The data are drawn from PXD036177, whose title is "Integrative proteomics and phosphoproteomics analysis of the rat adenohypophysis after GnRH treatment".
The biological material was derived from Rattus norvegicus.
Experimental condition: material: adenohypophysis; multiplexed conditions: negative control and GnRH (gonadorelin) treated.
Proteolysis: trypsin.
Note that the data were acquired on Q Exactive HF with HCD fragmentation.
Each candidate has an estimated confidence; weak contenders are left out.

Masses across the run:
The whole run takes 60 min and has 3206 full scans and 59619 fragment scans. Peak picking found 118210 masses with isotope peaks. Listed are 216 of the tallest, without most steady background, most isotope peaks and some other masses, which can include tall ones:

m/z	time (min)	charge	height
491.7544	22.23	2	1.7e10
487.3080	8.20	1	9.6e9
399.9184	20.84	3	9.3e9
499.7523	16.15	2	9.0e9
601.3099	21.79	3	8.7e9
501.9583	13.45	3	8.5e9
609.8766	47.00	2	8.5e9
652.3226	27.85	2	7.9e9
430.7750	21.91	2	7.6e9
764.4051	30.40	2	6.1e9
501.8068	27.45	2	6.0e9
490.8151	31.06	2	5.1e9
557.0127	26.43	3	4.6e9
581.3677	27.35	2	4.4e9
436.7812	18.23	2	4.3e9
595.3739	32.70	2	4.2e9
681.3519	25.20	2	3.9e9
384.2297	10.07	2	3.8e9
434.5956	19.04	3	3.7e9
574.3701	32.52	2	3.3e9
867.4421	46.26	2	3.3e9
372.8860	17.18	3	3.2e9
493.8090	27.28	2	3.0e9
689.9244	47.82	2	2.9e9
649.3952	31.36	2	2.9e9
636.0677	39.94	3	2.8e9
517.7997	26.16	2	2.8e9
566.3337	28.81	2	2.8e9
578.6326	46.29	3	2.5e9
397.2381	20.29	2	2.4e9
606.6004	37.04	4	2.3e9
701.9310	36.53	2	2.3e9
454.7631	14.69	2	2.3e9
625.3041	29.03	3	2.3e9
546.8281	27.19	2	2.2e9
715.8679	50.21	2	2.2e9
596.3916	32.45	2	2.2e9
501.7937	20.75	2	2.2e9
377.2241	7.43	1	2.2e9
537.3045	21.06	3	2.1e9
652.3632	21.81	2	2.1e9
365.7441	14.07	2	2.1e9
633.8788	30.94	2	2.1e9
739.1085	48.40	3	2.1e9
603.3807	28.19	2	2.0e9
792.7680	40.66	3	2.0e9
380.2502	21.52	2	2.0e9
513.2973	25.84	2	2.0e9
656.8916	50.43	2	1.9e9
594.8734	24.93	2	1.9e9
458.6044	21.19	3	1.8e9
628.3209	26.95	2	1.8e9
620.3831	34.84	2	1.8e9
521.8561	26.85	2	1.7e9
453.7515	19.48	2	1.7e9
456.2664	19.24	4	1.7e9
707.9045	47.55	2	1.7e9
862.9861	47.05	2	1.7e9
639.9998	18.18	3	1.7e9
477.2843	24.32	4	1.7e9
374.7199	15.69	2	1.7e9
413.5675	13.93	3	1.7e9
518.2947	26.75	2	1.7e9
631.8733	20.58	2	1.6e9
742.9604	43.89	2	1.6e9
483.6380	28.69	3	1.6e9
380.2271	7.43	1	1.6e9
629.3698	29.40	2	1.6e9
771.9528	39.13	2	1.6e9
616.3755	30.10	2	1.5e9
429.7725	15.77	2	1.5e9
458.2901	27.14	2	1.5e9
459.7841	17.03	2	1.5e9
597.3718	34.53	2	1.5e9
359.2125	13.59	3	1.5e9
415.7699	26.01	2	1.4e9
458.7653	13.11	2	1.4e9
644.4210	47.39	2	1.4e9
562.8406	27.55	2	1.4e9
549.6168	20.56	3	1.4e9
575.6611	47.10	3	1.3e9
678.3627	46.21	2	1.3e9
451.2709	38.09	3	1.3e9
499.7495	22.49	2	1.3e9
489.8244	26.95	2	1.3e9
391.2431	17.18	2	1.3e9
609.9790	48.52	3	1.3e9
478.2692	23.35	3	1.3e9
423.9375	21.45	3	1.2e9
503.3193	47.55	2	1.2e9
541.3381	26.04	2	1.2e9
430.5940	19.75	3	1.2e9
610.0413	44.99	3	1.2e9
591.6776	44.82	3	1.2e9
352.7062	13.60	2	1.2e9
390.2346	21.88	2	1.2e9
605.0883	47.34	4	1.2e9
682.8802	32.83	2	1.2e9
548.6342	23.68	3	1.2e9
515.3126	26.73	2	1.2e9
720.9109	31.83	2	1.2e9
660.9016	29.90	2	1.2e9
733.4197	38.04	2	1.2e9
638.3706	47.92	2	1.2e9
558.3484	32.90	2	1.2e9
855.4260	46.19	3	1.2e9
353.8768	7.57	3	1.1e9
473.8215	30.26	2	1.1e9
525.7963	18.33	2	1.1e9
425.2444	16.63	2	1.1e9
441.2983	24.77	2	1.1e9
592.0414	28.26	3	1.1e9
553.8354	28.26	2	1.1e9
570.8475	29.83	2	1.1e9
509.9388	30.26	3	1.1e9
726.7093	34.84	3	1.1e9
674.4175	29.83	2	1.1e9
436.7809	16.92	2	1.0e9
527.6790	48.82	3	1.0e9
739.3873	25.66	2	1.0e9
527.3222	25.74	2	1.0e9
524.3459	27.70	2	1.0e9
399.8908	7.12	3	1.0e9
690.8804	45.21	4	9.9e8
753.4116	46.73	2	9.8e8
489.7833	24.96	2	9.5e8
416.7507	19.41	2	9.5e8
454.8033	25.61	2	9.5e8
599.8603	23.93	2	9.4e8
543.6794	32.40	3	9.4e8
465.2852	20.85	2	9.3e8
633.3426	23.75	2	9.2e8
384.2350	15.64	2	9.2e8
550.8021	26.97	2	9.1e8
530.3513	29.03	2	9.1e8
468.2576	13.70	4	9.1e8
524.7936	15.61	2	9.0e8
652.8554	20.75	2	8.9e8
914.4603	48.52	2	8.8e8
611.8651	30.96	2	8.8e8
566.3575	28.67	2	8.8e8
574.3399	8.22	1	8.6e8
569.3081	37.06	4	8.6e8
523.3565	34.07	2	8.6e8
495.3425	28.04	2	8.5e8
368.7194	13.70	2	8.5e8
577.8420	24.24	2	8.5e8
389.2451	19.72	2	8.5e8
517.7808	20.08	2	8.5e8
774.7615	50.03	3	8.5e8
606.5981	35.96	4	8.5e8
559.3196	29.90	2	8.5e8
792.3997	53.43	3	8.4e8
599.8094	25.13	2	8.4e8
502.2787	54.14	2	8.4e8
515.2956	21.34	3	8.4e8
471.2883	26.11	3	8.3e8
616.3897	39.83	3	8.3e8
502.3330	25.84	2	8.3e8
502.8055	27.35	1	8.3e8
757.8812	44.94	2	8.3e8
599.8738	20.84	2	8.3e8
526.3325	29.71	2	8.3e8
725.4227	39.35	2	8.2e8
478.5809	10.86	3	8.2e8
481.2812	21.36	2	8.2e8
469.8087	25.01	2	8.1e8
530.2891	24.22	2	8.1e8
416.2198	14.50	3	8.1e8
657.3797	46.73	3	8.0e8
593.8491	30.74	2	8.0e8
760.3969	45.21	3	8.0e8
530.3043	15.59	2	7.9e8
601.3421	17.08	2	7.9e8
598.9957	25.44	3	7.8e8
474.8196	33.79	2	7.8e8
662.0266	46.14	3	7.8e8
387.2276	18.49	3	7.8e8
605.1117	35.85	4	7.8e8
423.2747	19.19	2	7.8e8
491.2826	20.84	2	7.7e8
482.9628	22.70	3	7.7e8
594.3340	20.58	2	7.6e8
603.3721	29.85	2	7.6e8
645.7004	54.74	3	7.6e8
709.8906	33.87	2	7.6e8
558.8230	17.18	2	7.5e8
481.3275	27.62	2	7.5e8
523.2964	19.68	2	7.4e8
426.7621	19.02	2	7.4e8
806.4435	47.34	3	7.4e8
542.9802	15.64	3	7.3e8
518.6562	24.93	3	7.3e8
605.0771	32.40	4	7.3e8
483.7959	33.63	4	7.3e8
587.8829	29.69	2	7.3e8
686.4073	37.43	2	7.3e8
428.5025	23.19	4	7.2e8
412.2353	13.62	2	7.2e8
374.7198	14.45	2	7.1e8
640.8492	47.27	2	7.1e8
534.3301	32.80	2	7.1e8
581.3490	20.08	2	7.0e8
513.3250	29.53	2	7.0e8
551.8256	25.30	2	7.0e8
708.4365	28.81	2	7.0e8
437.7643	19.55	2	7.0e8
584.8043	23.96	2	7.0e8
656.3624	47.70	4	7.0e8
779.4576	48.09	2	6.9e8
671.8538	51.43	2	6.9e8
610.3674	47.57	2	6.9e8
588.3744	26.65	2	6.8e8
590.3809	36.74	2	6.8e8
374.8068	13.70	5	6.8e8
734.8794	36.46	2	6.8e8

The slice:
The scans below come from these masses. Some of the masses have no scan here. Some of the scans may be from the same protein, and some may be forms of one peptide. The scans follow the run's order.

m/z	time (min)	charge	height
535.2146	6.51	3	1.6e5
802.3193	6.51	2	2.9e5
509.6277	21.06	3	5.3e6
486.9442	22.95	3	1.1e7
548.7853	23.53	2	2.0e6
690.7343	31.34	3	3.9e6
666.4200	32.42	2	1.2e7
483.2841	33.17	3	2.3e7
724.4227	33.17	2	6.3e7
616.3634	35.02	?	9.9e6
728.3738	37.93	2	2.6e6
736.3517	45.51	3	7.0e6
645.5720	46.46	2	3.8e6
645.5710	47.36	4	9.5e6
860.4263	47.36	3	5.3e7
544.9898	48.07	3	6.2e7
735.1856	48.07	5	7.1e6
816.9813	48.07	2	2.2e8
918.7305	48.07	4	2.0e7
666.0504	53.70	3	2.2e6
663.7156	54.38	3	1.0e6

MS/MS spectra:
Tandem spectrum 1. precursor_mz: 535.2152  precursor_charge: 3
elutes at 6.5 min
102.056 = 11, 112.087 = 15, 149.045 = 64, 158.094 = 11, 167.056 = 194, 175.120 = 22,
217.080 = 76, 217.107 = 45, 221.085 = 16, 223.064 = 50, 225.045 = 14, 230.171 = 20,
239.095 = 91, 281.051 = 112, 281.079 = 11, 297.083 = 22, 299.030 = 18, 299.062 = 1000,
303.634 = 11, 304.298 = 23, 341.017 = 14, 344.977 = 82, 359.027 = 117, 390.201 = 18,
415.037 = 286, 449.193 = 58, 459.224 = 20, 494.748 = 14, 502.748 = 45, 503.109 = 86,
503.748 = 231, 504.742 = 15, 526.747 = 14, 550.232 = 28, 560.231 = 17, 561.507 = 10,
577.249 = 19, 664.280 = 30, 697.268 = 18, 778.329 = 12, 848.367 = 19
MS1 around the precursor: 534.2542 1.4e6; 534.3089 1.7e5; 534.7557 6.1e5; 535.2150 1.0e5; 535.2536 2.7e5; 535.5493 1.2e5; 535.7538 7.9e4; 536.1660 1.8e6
Ions assigned:
mz,ion
449.193,y4
664.280,y6
550.232,b2
175.120,y1
230.171,cleaved tag
577.249,y5
390.201,b1
697.268,b3
560.231,y5-NH3
112.087,imm R-NH3
778.329,y7
158.094,y1-NH3
102.056,imm E
Hits:
  (tmt)-C(cam)C(cam)M(ox)ENSQGC(cam)GR: 90%

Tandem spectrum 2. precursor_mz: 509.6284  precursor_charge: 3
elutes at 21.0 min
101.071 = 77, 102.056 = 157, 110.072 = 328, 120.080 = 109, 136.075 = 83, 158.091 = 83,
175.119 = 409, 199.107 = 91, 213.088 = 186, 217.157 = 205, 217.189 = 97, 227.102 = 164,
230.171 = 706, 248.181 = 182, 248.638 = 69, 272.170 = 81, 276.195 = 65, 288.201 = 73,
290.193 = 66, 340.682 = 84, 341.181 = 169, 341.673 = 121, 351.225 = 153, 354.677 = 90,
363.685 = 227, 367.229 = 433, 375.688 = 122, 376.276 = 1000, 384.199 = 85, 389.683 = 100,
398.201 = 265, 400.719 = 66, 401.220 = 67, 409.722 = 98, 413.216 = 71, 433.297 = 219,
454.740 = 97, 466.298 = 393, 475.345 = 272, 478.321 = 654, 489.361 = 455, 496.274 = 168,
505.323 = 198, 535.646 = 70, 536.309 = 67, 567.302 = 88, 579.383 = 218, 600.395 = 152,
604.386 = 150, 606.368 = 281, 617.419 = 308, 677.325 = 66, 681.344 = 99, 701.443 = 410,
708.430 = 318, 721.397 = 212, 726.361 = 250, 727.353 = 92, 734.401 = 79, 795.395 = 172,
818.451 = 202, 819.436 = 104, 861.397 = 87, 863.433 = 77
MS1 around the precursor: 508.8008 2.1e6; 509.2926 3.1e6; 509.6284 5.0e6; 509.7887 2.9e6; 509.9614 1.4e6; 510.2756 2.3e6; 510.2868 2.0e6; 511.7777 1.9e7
Ions assigned:
mz,ion
376.276,y1
230.171,cleaved tag
701.443,y4
110.072,imm H
475.345,y2
726.361,b4
363.685,b4++
496.274,b2
102.056,imm E
351.225,y4++
604.386,y3
354.677,b4-H2O++
413.216,b5++
248.638,b2++
Hits:
  (tmt)-EHTEVPEVK(tmt) selected as M+1: 75%
  (tmt)-HEANLLPM(ox)K(tmt): 15%
Different peptides fit this precursor.

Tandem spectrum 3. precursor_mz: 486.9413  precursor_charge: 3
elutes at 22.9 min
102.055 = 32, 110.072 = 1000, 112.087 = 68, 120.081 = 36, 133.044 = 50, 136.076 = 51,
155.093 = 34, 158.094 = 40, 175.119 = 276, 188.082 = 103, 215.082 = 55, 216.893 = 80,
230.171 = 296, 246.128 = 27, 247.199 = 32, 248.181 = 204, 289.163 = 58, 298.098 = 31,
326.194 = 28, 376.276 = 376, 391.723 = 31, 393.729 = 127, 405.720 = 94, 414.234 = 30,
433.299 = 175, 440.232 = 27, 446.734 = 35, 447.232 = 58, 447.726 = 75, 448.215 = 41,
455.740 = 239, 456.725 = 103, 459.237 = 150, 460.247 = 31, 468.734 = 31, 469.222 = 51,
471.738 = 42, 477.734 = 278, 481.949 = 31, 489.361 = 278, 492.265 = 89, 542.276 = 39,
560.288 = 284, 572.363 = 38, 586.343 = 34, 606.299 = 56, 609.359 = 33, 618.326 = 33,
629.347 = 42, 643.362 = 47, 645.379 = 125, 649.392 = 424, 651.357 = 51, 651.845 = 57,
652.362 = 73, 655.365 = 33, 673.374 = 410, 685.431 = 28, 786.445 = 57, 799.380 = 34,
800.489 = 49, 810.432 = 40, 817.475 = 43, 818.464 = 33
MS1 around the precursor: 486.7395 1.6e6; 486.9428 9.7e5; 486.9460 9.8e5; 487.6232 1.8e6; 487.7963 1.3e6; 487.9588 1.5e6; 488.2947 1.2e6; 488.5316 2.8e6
Ions assigned:
mz,ion
110.072,imm H
649.392,y3
673.374,b4
376.276,y1
230.171,cleaved tag
560.288,b3
489.361,y2
459.237,b2
393.729,y4++
645.379,a4
405.720,b5++
786.445,y4
133.044,imm C(cam)
810.432,b5
542.276,b7++
655.365,b4-H2O
298.098,internal HC(cam)
Hits:
  (tmt)-NDTLHC(cam)LK(tmt): 90%

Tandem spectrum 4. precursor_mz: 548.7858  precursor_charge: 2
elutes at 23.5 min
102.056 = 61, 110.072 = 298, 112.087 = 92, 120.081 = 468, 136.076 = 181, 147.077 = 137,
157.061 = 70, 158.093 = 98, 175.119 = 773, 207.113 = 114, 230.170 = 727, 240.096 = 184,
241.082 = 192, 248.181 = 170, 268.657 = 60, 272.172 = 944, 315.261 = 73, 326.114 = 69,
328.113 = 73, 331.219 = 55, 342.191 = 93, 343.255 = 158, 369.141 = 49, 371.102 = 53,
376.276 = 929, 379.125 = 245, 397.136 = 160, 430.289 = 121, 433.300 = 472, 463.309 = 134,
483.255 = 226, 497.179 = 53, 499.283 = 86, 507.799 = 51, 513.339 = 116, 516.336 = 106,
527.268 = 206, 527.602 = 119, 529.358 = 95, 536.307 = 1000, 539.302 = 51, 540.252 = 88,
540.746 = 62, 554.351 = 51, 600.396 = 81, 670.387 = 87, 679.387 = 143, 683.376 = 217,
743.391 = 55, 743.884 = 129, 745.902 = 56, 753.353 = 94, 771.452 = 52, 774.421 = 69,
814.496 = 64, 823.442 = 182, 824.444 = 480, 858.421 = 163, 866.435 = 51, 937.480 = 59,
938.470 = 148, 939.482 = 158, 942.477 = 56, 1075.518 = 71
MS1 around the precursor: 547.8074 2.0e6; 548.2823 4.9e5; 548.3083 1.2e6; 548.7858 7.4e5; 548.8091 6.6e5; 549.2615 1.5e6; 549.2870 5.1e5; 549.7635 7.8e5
Ions assigned:
mz,ion
175.119,y1
230.170,cleaved tag
343.255,b1
430.289,b2
158.093,y1-NH3
529.358,b3
112.087,imm R-NH3
600.396,b4
315.261,a1
326.114,y2
497.179,y4
771.452,b6
Hits:
  (tmt)-LSVAGNC(triox)R: 40%

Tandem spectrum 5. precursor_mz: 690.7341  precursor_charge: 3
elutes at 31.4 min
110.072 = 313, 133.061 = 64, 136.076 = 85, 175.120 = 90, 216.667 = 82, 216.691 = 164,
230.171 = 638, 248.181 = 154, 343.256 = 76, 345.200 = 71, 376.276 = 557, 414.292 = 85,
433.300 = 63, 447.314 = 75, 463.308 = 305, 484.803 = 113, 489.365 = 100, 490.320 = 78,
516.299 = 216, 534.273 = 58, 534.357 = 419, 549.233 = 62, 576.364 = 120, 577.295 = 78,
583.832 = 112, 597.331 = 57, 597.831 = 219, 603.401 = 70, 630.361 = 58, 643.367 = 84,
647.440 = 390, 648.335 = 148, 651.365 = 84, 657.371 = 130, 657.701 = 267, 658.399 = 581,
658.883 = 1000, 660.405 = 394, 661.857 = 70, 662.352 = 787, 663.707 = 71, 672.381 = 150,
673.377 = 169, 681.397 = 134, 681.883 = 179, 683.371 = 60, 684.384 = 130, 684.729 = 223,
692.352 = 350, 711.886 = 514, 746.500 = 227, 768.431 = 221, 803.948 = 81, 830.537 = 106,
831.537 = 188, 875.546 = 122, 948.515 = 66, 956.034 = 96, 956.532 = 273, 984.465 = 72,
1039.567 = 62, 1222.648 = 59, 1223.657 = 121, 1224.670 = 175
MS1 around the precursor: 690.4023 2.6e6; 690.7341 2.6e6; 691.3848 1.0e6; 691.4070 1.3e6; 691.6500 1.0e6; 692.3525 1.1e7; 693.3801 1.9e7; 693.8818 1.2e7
Ions assigned:
mz,ion
662.352,b7++
230.171,cleaved tag
376.276,y1
711.886,b8++
647.440,y4
463.308,y2
746.500,y5
684.729,precursor-NH3+++
768.431,b9++
597.831,b6++
516.299,b5++
684.384,y10++
875.546,y6
136.076,imm Y
803.948,b10++
345.200,b1
Hits:
  (tmt)-DK(tmt)NTNYEVLASK(tmt) selected as M+1: 99%

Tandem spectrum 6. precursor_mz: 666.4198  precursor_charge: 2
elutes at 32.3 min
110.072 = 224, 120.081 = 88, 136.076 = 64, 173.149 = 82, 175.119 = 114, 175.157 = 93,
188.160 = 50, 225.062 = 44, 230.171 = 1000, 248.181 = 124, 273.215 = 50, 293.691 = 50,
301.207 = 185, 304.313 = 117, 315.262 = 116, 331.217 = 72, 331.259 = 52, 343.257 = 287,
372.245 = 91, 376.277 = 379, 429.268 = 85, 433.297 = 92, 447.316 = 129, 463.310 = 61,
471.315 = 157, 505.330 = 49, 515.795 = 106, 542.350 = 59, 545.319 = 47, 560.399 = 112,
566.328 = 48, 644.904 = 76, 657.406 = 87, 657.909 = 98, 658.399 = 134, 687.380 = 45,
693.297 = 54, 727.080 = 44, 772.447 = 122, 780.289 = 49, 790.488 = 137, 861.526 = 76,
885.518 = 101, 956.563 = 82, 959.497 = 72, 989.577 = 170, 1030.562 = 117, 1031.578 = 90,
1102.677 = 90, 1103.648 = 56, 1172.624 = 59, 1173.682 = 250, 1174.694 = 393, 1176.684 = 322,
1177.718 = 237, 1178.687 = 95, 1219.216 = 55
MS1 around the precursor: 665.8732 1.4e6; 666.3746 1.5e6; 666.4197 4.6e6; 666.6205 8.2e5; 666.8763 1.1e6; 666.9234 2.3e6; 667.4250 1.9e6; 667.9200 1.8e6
Ions assigned:
mz,ion
230.171,cleaved tag
376.277,y1
343.257,b1
989.577,y7
471.315,b2
790.488,y5
447.316,y2
772.447,b5
315.262,a1
560.399,y3
885.518,b6
657.909,precursor-NH3++
657.406,precursor-H2O++
956.563,b7
861.526,y6
542.350,b3
Hits:
  (tmt)-IQATEIAK(tmt): 99%

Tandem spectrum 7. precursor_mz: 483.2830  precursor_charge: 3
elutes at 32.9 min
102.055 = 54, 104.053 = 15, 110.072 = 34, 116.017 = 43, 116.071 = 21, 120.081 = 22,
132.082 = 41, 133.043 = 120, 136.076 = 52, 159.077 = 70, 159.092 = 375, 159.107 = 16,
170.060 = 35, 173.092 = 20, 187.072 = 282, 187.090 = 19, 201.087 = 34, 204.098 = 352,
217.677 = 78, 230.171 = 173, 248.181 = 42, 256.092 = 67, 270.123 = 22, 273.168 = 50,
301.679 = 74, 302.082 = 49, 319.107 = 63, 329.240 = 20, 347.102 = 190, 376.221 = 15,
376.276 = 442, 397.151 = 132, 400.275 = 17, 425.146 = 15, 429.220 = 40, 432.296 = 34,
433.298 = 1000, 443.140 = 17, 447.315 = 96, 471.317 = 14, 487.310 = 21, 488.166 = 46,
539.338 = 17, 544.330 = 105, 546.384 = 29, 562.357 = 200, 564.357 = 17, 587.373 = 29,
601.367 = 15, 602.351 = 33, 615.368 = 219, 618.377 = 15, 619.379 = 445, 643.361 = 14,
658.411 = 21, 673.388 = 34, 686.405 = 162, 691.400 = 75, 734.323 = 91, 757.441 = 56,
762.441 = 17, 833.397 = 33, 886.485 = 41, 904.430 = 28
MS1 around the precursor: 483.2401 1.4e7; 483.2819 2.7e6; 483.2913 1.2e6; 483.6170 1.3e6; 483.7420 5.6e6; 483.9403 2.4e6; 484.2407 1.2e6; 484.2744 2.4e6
Ions assigned:
mz,ion
376.276,y1
159.092,imm W
615.368,b5
562.357,y2
230.171,cleaved tag
686.405,b6
544.330,b4
691.400,y3
757.441,b7
102.055,imm E
273.168,y2-NH3++
886.485,b8
673.388,y3-H2O
587.373,a5
487.310,b3
658.411,a6
329.240,b1
762.441,y4
400.275,b2
Hits:
  (tmt)-VASGAAAEWK(tmt): 99%

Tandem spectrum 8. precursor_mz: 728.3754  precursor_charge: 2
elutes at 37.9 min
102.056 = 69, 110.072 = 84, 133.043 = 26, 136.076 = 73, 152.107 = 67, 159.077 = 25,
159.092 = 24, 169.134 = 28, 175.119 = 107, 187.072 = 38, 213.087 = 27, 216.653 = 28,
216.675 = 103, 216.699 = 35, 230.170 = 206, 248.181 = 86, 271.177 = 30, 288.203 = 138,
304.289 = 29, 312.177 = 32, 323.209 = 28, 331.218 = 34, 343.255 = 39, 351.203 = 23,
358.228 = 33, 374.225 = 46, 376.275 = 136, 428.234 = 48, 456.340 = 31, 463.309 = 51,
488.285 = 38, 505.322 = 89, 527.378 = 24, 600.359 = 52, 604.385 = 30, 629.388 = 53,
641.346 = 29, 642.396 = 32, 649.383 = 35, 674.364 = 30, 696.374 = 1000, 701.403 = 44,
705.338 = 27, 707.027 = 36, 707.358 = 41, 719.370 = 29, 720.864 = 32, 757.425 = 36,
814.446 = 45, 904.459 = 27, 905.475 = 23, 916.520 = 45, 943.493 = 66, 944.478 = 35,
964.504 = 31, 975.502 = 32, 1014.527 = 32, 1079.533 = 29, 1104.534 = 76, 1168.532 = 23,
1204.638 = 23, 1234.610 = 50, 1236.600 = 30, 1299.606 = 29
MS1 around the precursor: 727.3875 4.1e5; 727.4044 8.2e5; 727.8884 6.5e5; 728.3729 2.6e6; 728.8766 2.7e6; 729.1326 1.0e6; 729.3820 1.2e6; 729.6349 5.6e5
Ions assigned:
mz,ion
696.374,precursor-CH4SO++
230.170,cleaved tag
288.203,y2
175.119,y1
1104.534,b8-CH4SO
102.056,imm E
428.234,b2-CH4SO
488.285,y4
975.502,b7-CH4SO
964.504,y8
271.177,y2-NH3
1079.533,y9
719.370,precursor-H2O++
904.459,b6-CH4SO
1168.532,b8
Hits:
  (tmt)-M(ox)DVFTEAELR: 90%

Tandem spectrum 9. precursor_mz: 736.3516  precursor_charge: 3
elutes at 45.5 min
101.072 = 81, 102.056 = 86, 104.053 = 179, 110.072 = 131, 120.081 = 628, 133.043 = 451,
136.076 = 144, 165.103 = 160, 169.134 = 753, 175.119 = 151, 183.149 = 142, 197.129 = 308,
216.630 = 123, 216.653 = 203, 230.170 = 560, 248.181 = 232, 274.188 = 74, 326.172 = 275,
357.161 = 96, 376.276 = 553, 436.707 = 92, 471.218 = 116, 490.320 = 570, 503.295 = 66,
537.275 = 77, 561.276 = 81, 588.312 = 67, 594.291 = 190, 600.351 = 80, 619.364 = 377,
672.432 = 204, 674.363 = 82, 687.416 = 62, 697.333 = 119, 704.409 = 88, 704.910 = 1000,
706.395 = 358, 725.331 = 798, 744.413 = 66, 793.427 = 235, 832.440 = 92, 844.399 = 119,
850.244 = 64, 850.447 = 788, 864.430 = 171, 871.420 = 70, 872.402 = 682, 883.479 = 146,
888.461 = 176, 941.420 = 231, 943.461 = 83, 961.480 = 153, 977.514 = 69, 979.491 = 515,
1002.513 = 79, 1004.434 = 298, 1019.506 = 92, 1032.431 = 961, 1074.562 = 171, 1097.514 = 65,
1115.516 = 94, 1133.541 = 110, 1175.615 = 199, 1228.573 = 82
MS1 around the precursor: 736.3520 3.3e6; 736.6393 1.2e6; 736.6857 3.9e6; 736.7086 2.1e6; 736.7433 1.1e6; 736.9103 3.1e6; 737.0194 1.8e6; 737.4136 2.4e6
Ions assigned:
mz,ion
1032.431,b6
725.331,b4
850.447,y6
169.134,internal PV-CO
872.402,b5
120.081,imm F
490.320,y2
230.170,cleaved tag
376.276,y1
979.491,y7
133.043,imm C(cam)
619.364,y3
706.395,y4
197.129,internal PV
1004.434,a6
326.172,internal PVE
793.427,y5
1175.615,y9
594.291,b3
104.053,imm M
961.480,y7-H2O
357.161,internal C(cam)PV
832.440,y6-H2O
102.056,imm E
537.275,b2
588.312,y9++
Hits:
  (tmt)-FC(cam)GMFC(cam)PVEGSSENK(tmt): 99%

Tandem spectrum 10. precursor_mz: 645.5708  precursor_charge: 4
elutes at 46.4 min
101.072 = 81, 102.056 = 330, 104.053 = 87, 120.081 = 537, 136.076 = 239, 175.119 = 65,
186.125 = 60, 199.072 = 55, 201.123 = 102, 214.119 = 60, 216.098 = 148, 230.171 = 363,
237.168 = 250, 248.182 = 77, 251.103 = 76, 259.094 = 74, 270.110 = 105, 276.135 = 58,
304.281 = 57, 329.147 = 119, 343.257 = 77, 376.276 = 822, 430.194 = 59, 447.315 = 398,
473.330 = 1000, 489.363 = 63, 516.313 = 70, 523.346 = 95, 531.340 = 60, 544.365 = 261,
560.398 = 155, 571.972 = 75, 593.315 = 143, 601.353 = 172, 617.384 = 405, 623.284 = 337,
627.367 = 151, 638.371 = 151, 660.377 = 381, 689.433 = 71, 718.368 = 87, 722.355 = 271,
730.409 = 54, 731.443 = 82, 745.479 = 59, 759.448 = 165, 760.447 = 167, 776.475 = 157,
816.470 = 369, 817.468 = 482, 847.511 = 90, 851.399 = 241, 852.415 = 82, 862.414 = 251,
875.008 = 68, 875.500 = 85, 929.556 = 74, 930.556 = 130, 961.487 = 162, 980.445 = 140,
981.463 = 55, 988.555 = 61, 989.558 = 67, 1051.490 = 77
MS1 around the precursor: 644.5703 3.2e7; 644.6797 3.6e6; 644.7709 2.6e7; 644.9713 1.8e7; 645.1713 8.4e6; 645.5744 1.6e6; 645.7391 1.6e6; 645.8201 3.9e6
Ions assigned:
mz,ion
376.276,y1
120.081,imm F
447.315,y2
230.171,cleaved tag
623.284,b3
102.056,imm E
722.355,b4
851.399,b5
136.076,imm Y
759.448,y5-NH3
776.475,y5
560.398,y3
980.445,b6
847.511,y6
101.072,imm Q
1051.490,b7
689.433,y4
Hits:
  (tmt)-YDDVEEAN(deam)YFQQASELAK(tmt): 55%
  (tmt)-YDDVEEANYFQ(deam)QASELAK(tmt): 20%
  (tmt)-YDDVEEANYFQQ(deam)ASELAK(tmt): 15%

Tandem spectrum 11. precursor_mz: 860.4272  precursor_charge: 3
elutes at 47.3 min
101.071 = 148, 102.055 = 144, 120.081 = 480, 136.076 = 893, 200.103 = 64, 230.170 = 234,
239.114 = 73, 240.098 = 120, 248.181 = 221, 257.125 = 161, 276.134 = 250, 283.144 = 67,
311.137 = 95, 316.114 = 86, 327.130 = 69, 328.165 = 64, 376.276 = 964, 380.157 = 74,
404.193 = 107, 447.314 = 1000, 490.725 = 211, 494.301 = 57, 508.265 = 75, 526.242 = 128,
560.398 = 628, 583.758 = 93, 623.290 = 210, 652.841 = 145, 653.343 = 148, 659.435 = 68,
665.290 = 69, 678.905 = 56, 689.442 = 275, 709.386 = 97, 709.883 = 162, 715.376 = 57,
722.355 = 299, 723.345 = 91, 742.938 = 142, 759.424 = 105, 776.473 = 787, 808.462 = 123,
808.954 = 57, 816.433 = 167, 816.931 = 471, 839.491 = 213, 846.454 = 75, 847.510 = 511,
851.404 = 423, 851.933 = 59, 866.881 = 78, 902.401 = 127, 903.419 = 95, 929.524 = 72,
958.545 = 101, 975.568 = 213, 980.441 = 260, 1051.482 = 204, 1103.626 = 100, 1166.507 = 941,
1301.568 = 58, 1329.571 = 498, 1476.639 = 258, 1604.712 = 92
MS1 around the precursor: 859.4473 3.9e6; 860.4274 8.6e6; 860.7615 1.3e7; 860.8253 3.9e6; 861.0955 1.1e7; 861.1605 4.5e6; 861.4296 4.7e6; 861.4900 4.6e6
Ions assigned:
mz,ion
447.314,y2
376.276,y1
1166.507,b8
136.076,imm Y
776.473,y5
560.398,y3
847.510,y6
1329.571,b9
120.081,imm F
851.404,b5
722.355,b4
689.442,y4
980.441,b6
1476.639,b10
276.134,internal FQ
230.170,cleaved tag
975.568,y7
623.290,b3
1051.482,b7
257.125,internal QQ
101.071,imm Q
102.055,imm E
404.193,internal FQQ
958.545,y7-NH3
1103.626,y8
1604.712,b11
316.114,internal EAN(deam)
508.265,b2
328.165,internal QQA
200.103,internal QA
1301.568,a9
Hits:
  (tmt)-YDDVEEAN(deam)YFQQASELAK(tmt): 99%

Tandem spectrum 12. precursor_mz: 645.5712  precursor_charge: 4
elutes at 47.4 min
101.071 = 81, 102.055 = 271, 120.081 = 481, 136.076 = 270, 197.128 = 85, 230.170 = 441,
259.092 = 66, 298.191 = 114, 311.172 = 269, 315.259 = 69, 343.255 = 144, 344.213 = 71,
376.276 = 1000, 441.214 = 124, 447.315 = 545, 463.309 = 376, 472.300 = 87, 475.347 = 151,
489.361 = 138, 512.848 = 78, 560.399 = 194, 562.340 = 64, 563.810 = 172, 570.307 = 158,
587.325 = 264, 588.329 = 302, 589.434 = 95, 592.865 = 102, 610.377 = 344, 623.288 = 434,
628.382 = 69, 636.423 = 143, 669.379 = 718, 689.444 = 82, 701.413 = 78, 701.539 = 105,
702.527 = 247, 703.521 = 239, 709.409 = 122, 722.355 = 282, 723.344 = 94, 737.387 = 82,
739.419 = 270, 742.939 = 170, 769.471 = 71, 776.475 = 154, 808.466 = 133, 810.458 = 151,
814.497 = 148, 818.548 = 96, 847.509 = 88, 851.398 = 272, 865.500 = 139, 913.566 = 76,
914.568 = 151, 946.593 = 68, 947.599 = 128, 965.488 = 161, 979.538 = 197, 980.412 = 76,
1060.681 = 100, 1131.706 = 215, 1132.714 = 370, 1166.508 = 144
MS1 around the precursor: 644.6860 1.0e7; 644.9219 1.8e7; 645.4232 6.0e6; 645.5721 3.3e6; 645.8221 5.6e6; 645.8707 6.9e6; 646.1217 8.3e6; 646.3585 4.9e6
The same neutral mass as scan 11, at another charge and at about the same time. Shared peaks include scan 11's b5, b8, y1, y2, y3, y4, y5 and y6.
Ions assigned:
mz,ion
376.276,y1
447.315,y2
120.081,imm F
230.170,cleaved tag
623.288,b3
722.355,b4
851.398,b5
102.055,imm E
136.076,imm Y
560.399,y3
776.475,y5
1166.508,b8
847.509,y6
689.444,y4
101.071,imm Q
Hits:
  (tmt)-YDDVEEAN(deam)YFQQASELAK(tmt): 85%

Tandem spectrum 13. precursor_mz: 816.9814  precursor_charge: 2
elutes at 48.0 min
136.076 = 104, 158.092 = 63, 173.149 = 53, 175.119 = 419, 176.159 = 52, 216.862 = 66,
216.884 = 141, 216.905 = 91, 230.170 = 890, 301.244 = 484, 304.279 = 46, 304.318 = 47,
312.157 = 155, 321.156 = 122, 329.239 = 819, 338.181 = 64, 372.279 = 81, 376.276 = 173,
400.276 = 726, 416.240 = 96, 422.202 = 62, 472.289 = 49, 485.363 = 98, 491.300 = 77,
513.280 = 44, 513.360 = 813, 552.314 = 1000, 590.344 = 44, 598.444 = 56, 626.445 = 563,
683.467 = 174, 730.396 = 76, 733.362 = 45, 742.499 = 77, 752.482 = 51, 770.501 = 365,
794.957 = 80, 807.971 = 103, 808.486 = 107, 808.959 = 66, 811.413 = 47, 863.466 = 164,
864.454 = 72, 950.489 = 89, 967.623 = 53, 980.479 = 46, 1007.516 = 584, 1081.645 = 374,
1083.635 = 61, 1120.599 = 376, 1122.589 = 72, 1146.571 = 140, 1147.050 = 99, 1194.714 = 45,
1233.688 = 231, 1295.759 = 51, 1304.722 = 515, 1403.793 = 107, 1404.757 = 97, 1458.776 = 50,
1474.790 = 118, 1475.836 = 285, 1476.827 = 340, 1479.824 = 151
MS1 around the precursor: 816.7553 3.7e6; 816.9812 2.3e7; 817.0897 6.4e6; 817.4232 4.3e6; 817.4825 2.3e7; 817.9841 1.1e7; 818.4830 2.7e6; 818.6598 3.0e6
Ions assigned:
mz,ion
552.314,y4
230.170,cleaved tag
329.239,b1
513.360,b3
400.276,b2
1007.516,y9
626.445,b4
1304.722,y12
301.244,a1
175.119,y1
1120.599,y10
1081.645,b9
770.501,b6
1233.688,y11
683.467,b5
863.466,y7
312.157,internal PVD
321.156,y2-NH3
136.076,imm Y
807.971,precursor-H2O++
485.363,a3
950.489,y8
372.279,a2
742.499,a6
338.181,y2
158.092,y1-NH3
422.202,y3-NH3
752.482,b6-H2O
Hits:
  (tmt)-VALIGSPVDLTYR: 99%

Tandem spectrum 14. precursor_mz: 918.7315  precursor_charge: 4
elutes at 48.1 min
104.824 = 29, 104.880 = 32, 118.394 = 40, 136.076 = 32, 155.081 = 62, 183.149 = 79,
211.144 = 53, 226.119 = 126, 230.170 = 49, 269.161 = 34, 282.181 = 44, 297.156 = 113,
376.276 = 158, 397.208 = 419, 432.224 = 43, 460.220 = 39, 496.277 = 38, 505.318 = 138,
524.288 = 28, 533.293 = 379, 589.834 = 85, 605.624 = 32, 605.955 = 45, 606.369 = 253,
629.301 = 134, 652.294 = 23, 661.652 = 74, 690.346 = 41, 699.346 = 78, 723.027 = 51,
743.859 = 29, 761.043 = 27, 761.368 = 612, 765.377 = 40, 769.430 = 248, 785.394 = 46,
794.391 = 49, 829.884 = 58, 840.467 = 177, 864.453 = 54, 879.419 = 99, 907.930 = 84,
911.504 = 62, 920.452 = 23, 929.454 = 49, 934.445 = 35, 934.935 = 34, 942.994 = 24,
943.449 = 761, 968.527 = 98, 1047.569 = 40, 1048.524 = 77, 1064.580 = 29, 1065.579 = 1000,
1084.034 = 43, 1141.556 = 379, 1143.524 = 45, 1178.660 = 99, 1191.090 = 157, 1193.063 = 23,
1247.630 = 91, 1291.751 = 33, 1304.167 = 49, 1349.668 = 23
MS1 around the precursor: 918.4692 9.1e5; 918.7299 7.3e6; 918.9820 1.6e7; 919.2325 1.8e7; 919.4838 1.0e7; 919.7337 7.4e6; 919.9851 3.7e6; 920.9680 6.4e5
Ions assigned:
mz,ion
1065.579,y8
943.449,b15++
761.368,b19+++
397.208,internal PIAD
1141.556,b19++
533.293,y8++
606.369,y3
769.430,y4
840.467,y5
376.276,y1
1191.090,b20++
505.318,y2
629.301,b15+++
226.119,internal GAP
297.156,internal PGAA
1178.660,y9
879.419,b13++
968.527,y7
1247.630,b21++
589.834,y9++
907.930,b14++
183.149,internal PI-CO
699.346,b17+++
1048.524,b17++
661.652,b16+++
911.504,y6
155.081,internal PG
829.884,b12++
864.453,b5
211.144,internal PI
723.027,b18+++
1304.167,b22++
230.170,cleaved tag
794.391,b20+++
605.955,b14+++ M+1
282.181,internal API
1084.034,b18++
765.377,b4
1047.569,y8-H2O
460.220,internal PGAAY
496.277,internal PIADV
934.445,b15-H2O++
934.935,b15-NH3++
1291.751,y10
136.076,imm Y
605.624,b14+++
743.859,b10++
524.288,y8-H2O++
652.294,b3
Hits:
  (tmt)-DC(cam)FIVYQGHHGDVGAPIADVILPGAAYTEK(tmt): 99%

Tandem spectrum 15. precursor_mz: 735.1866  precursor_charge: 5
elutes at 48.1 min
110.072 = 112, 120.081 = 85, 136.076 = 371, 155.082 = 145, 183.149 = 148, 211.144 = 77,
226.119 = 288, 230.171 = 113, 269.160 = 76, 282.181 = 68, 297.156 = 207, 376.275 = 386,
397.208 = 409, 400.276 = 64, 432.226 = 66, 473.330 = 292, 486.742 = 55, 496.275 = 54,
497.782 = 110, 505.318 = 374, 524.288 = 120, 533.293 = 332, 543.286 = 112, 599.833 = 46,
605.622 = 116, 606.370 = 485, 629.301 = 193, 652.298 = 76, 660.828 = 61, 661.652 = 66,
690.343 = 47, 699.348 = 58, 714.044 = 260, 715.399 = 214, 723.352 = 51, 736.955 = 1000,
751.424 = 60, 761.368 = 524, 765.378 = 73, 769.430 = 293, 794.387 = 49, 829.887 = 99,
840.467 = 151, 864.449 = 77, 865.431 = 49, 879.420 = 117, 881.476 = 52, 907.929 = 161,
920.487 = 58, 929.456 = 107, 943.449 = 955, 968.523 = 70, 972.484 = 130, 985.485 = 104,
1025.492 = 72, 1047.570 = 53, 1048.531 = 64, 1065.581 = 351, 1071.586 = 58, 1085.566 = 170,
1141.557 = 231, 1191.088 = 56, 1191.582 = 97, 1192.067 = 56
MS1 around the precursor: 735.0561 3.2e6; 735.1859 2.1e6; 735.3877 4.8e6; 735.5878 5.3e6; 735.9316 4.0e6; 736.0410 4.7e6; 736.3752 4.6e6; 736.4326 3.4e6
The same neutral mass as scan 14, at another charge and at about the same time. Shared peaks include scan 14's y1, y2, y3, y4, y5, y7, y8 and y8++.
Ions assigned:
mz,ion
943.449,b15++
761.368,b19+++
606.370,y3
397.208,internal PIAD
376.275,y1
505.318,y2
136.076,imm Y
1065.581,y8
533.293,y8++
769.430,y4
226.119,internal GAP
1141.557,b19++
297.156,internal PGAA
629.301,b15+++
907.929,b14++
840.467,y5
183.149,internal PI-CO
155.082,internal PG
524.288,y8-H2O++
879.420,b13++
605.622,b14+++
230.171,cleaved tag
110.072,imm H
829.887,b12++
1191.582,b20++ M+1
120.081,imm F
864.449,b5
211.144,internal PI
652.298,b3
765.378,b4
968.523,y7
282.181,internal API
661.652,b16+++
751.424,y4-H2O
699.348,b17+++
1191.088,b20++
496.275,internal PIADV
1047.570,y8-H2O
794.387,b20+++
Hits:
  (tmt)-DC(cam)FIVYQGHHGDVGAPIADVILPGAAYTEK(tmt): 99%

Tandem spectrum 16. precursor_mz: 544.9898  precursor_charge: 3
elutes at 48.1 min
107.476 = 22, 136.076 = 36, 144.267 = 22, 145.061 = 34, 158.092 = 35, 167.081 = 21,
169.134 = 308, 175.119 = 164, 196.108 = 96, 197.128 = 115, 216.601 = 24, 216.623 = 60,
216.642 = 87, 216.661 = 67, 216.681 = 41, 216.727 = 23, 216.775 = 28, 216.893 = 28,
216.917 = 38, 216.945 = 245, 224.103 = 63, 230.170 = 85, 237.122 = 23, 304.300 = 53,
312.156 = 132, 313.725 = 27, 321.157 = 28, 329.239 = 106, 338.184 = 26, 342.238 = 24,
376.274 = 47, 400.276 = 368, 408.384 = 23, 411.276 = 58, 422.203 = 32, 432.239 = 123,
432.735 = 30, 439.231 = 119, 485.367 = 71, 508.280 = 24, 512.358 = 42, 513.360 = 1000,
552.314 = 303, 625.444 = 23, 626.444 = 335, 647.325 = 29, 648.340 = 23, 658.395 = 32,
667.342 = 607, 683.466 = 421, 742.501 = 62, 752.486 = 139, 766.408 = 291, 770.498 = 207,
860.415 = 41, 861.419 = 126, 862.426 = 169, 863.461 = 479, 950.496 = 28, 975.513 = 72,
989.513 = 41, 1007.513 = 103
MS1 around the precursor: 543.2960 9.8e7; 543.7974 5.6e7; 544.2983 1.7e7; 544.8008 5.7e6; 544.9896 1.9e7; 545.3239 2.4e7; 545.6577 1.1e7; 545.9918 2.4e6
Same neutral mass as scan 13, at another charge and at about the same time. Shared peaks include that scan's b5, b6, y1, y2, y4, y7, y8 and y9.
Ions assigned:
mz,ion
513.360,b3
667.342,y5
863.461,y7
683.466,b5
400.276,b2
626.444,b4
169.134,internal PV-CO
552.314,y4
766.408,y6
770.498,b6
175.119,y1
752.486,b6-H2O
312.156,internal PVD
432.239,y7++
439.231,y3
197.128,internal PV
329.239,b1
1007.513,y9
230.170,cleaved tag
485.367,a3
742.501,a6
989.513,y9-H2O
136.076,imm Y
158.092,y1-NH3
145.061,internal GS
422.203,y3-NH3
321.157,y2-NH3
950.496,y8
338.184,y2
Hits:
  (tmt)-VALIGSPVDLTYR: 99%

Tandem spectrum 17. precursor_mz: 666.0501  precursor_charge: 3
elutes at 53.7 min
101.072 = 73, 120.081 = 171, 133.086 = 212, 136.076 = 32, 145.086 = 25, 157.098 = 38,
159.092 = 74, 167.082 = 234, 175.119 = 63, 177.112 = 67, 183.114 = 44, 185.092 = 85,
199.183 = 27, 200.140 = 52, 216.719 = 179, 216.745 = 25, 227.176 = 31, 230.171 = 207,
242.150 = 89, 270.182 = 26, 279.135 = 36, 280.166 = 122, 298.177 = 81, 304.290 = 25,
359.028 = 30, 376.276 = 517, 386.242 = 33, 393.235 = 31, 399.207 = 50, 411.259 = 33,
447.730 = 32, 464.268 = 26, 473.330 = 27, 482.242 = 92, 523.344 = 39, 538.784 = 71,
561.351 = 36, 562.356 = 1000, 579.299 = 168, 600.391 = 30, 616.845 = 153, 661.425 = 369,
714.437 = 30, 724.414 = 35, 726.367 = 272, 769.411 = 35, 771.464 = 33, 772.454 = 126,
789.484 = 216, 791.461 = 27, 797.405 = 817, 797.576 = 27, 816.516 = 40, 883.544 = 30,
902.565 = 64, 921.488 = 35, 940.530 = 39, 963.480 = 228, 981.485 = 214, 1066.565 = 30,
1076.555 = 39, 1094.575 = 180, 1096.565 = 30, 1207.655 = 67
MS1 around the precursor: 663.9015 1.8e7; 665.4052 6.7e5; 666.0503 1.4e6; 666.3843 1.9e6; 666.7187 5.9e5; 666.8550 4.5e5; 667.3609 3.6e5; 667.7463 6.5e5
Ions assigned:
mz,ion
562.356,y2
797.405,b5
376.276,y1
661.425,y3
726.367,b4
167.082,internal PS-H2O
963.480,b7-H2O
789.484,y4
981.485,b7
230.171,cleaved tag
1094.575,b8
120.081,imm F
579.299,b3
772.454,y4-NH3
280.166,internal PSL-H2O
242.150,internal LQ
185.092,internal PS
298.177,internal PSL
159.092,imm W
101.072,imm Q
1207.655,b9
902.565,y5
1076.555,b8-H2O
157.098,internal PS-CO
769.411,a5
411.259,internal PSLL
136.076,imm Y
393.235,b1
227.176,internal LL
199.183,internal LL-CO
464.268,b2
Hits:
  (tmt)-YADFAPSLLQVWK(tmt): 99%

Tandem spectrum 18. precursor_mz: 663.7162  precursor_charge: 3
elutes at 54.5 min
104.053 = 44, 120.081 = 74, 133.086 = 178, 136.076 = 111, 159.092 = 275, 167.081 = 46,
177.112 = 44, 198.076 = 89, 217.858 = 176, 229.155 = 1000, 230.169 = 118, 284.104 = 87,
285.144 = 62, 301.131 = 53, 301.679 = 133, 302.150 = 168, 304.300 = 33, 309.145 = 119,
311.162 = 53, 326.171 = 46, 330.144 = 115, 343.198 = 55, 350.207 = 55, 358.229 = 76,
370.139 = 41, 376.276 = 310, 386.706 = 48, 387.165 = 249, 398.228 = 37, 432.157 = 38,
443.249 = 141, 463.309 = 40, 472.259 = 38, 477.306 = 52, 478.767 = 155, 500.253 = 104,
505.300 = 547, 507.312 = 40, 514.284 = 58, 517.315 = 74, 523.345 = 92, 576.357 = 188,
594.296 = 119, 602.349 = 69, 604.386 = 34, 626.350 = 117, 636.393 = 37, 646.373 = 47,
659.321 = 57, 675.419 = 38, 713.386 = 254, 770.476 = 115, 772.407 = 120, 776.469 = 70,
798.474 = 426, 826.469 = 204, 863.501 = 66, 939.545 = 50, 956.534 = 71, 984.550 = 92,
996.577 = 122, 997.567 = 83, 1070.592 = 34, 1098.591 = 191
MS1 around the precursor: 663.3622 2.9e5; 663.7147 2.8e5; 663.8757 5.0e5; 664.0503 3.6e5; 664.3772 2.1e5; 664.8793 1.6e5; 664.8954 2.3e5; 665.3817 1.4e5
Ions assigned:
mz,ion
376.276,y1
576.357,y3
772.407,b6
230.169,cleaved tag
517.315,y8++
956.534,b8
776.469,y5
863.501,y6
659.321,b5
Hits:
  (tmt)-DDGAAILAAVSSIAQ(deam)K(tmt): 85%

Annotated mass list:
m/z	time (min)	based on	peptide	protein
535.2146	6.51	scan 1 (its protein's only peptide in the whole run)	(tmt)-C(cam)C(cam)M(ox)ENSQGC(cam)GR	Tspan9 (rests on one peptide)
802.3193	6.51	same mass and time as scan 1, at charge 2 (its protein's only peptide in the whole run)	(tmt)-C(cam)C(cam)M(ox)ENSQGC(cam)GR	Tspan9 (rests on one peptide)
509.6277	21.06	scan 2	(tmt)-EHTEVPEVK(tmt) selected as M+1 (uncertain)	-
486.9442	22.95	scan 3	(tmt)-NDTLHC(cam)LK(tmt)	Upf2
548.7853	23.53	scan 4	(tmt)-LSVAGNC(triox)R (only a guess)	Ndufs1, if the peptide is right
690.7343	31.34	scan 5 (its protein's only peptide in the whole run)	(tmt)-DK(tmt)NTNYEVLASK(tmt) selected as M+1	Dgke (rests on one peptide)
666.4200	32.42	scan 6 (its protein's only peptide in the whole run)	(tmt)-IQATEIAK(tmt)	Dnajc25 (rests on one peptide)
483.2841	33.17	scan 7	(tmt)-VASGAAAEWK(tmt)	Ndufs1
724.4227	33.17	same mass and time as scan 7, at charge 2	(tmt)-VASGAAAEWK(tmt)	Ndufs1
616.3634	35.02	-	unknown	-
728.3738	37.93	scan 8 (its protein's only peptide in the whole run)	(tmt)-M(ox)DVFTEAELR	Cog8 (rests on one peptide)
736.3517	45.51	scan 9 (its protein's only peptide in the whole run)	(tmt)-FC(cam)GMFC(cam)PVEGSSENK(tmt)	Dpysl2 (rests on one peptide)
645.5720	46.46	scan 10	(tmt)-YDDVEEAN(deam)YFQQASELAK(tmt) (uncertain)	Ndufs1
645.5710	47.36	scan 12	(tmt)-YDDVEEAN(deam)YFQQASELAK(tmt)	Ndufs1
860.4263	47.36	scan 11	(tmt)-YDDVEEAN(deam)YFQQASELAK(tmt)	Ndufs1
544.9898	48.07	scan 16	(tmt)-VALIGSPVDLTYR	Ndufs1
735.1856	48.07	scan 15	(tmt)-DC(cam)FIVYQGHHGDVGAPIADVILPGAAYTEK(tmt)	Ndufs1
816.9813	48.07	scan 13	(tmt)-VALIGSPVDLTYR	Ndufs1
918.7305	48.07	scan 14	(tmt)-DC(cam)FIVYQGHHGDVGAPIADVILPGAAYTEK(tmt)	Ndufs1
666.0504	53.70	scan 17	(tmt)-YADFAPSLLQVWK(tmt)	Upf2
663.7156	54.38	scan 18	(tmt)-DDGAAILAAVSSIAQ(deam)K(tmt)	Ndufs1

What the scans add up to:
- Scans 3 and 17: 2 peptides of UPF2, regulator of nonsense mediated mRNA decay (Upf2, A0ABK0L3P4). These scans cover residues 240-252 and 688-695 of its 1277 residues.
- Scans 7, 10, 11, 12, 13, 14, 15, 16 and 18: 5 peptides of NADH-ubiquinone oxidoreductase 75 kDa subunit, mitochondrial (Ndufs1, Q66HF1). These scans cover residues 429-441, 484-499, 502-511, 563-592 and 656-673 of its 727 residues. Scan 4 may belong here too.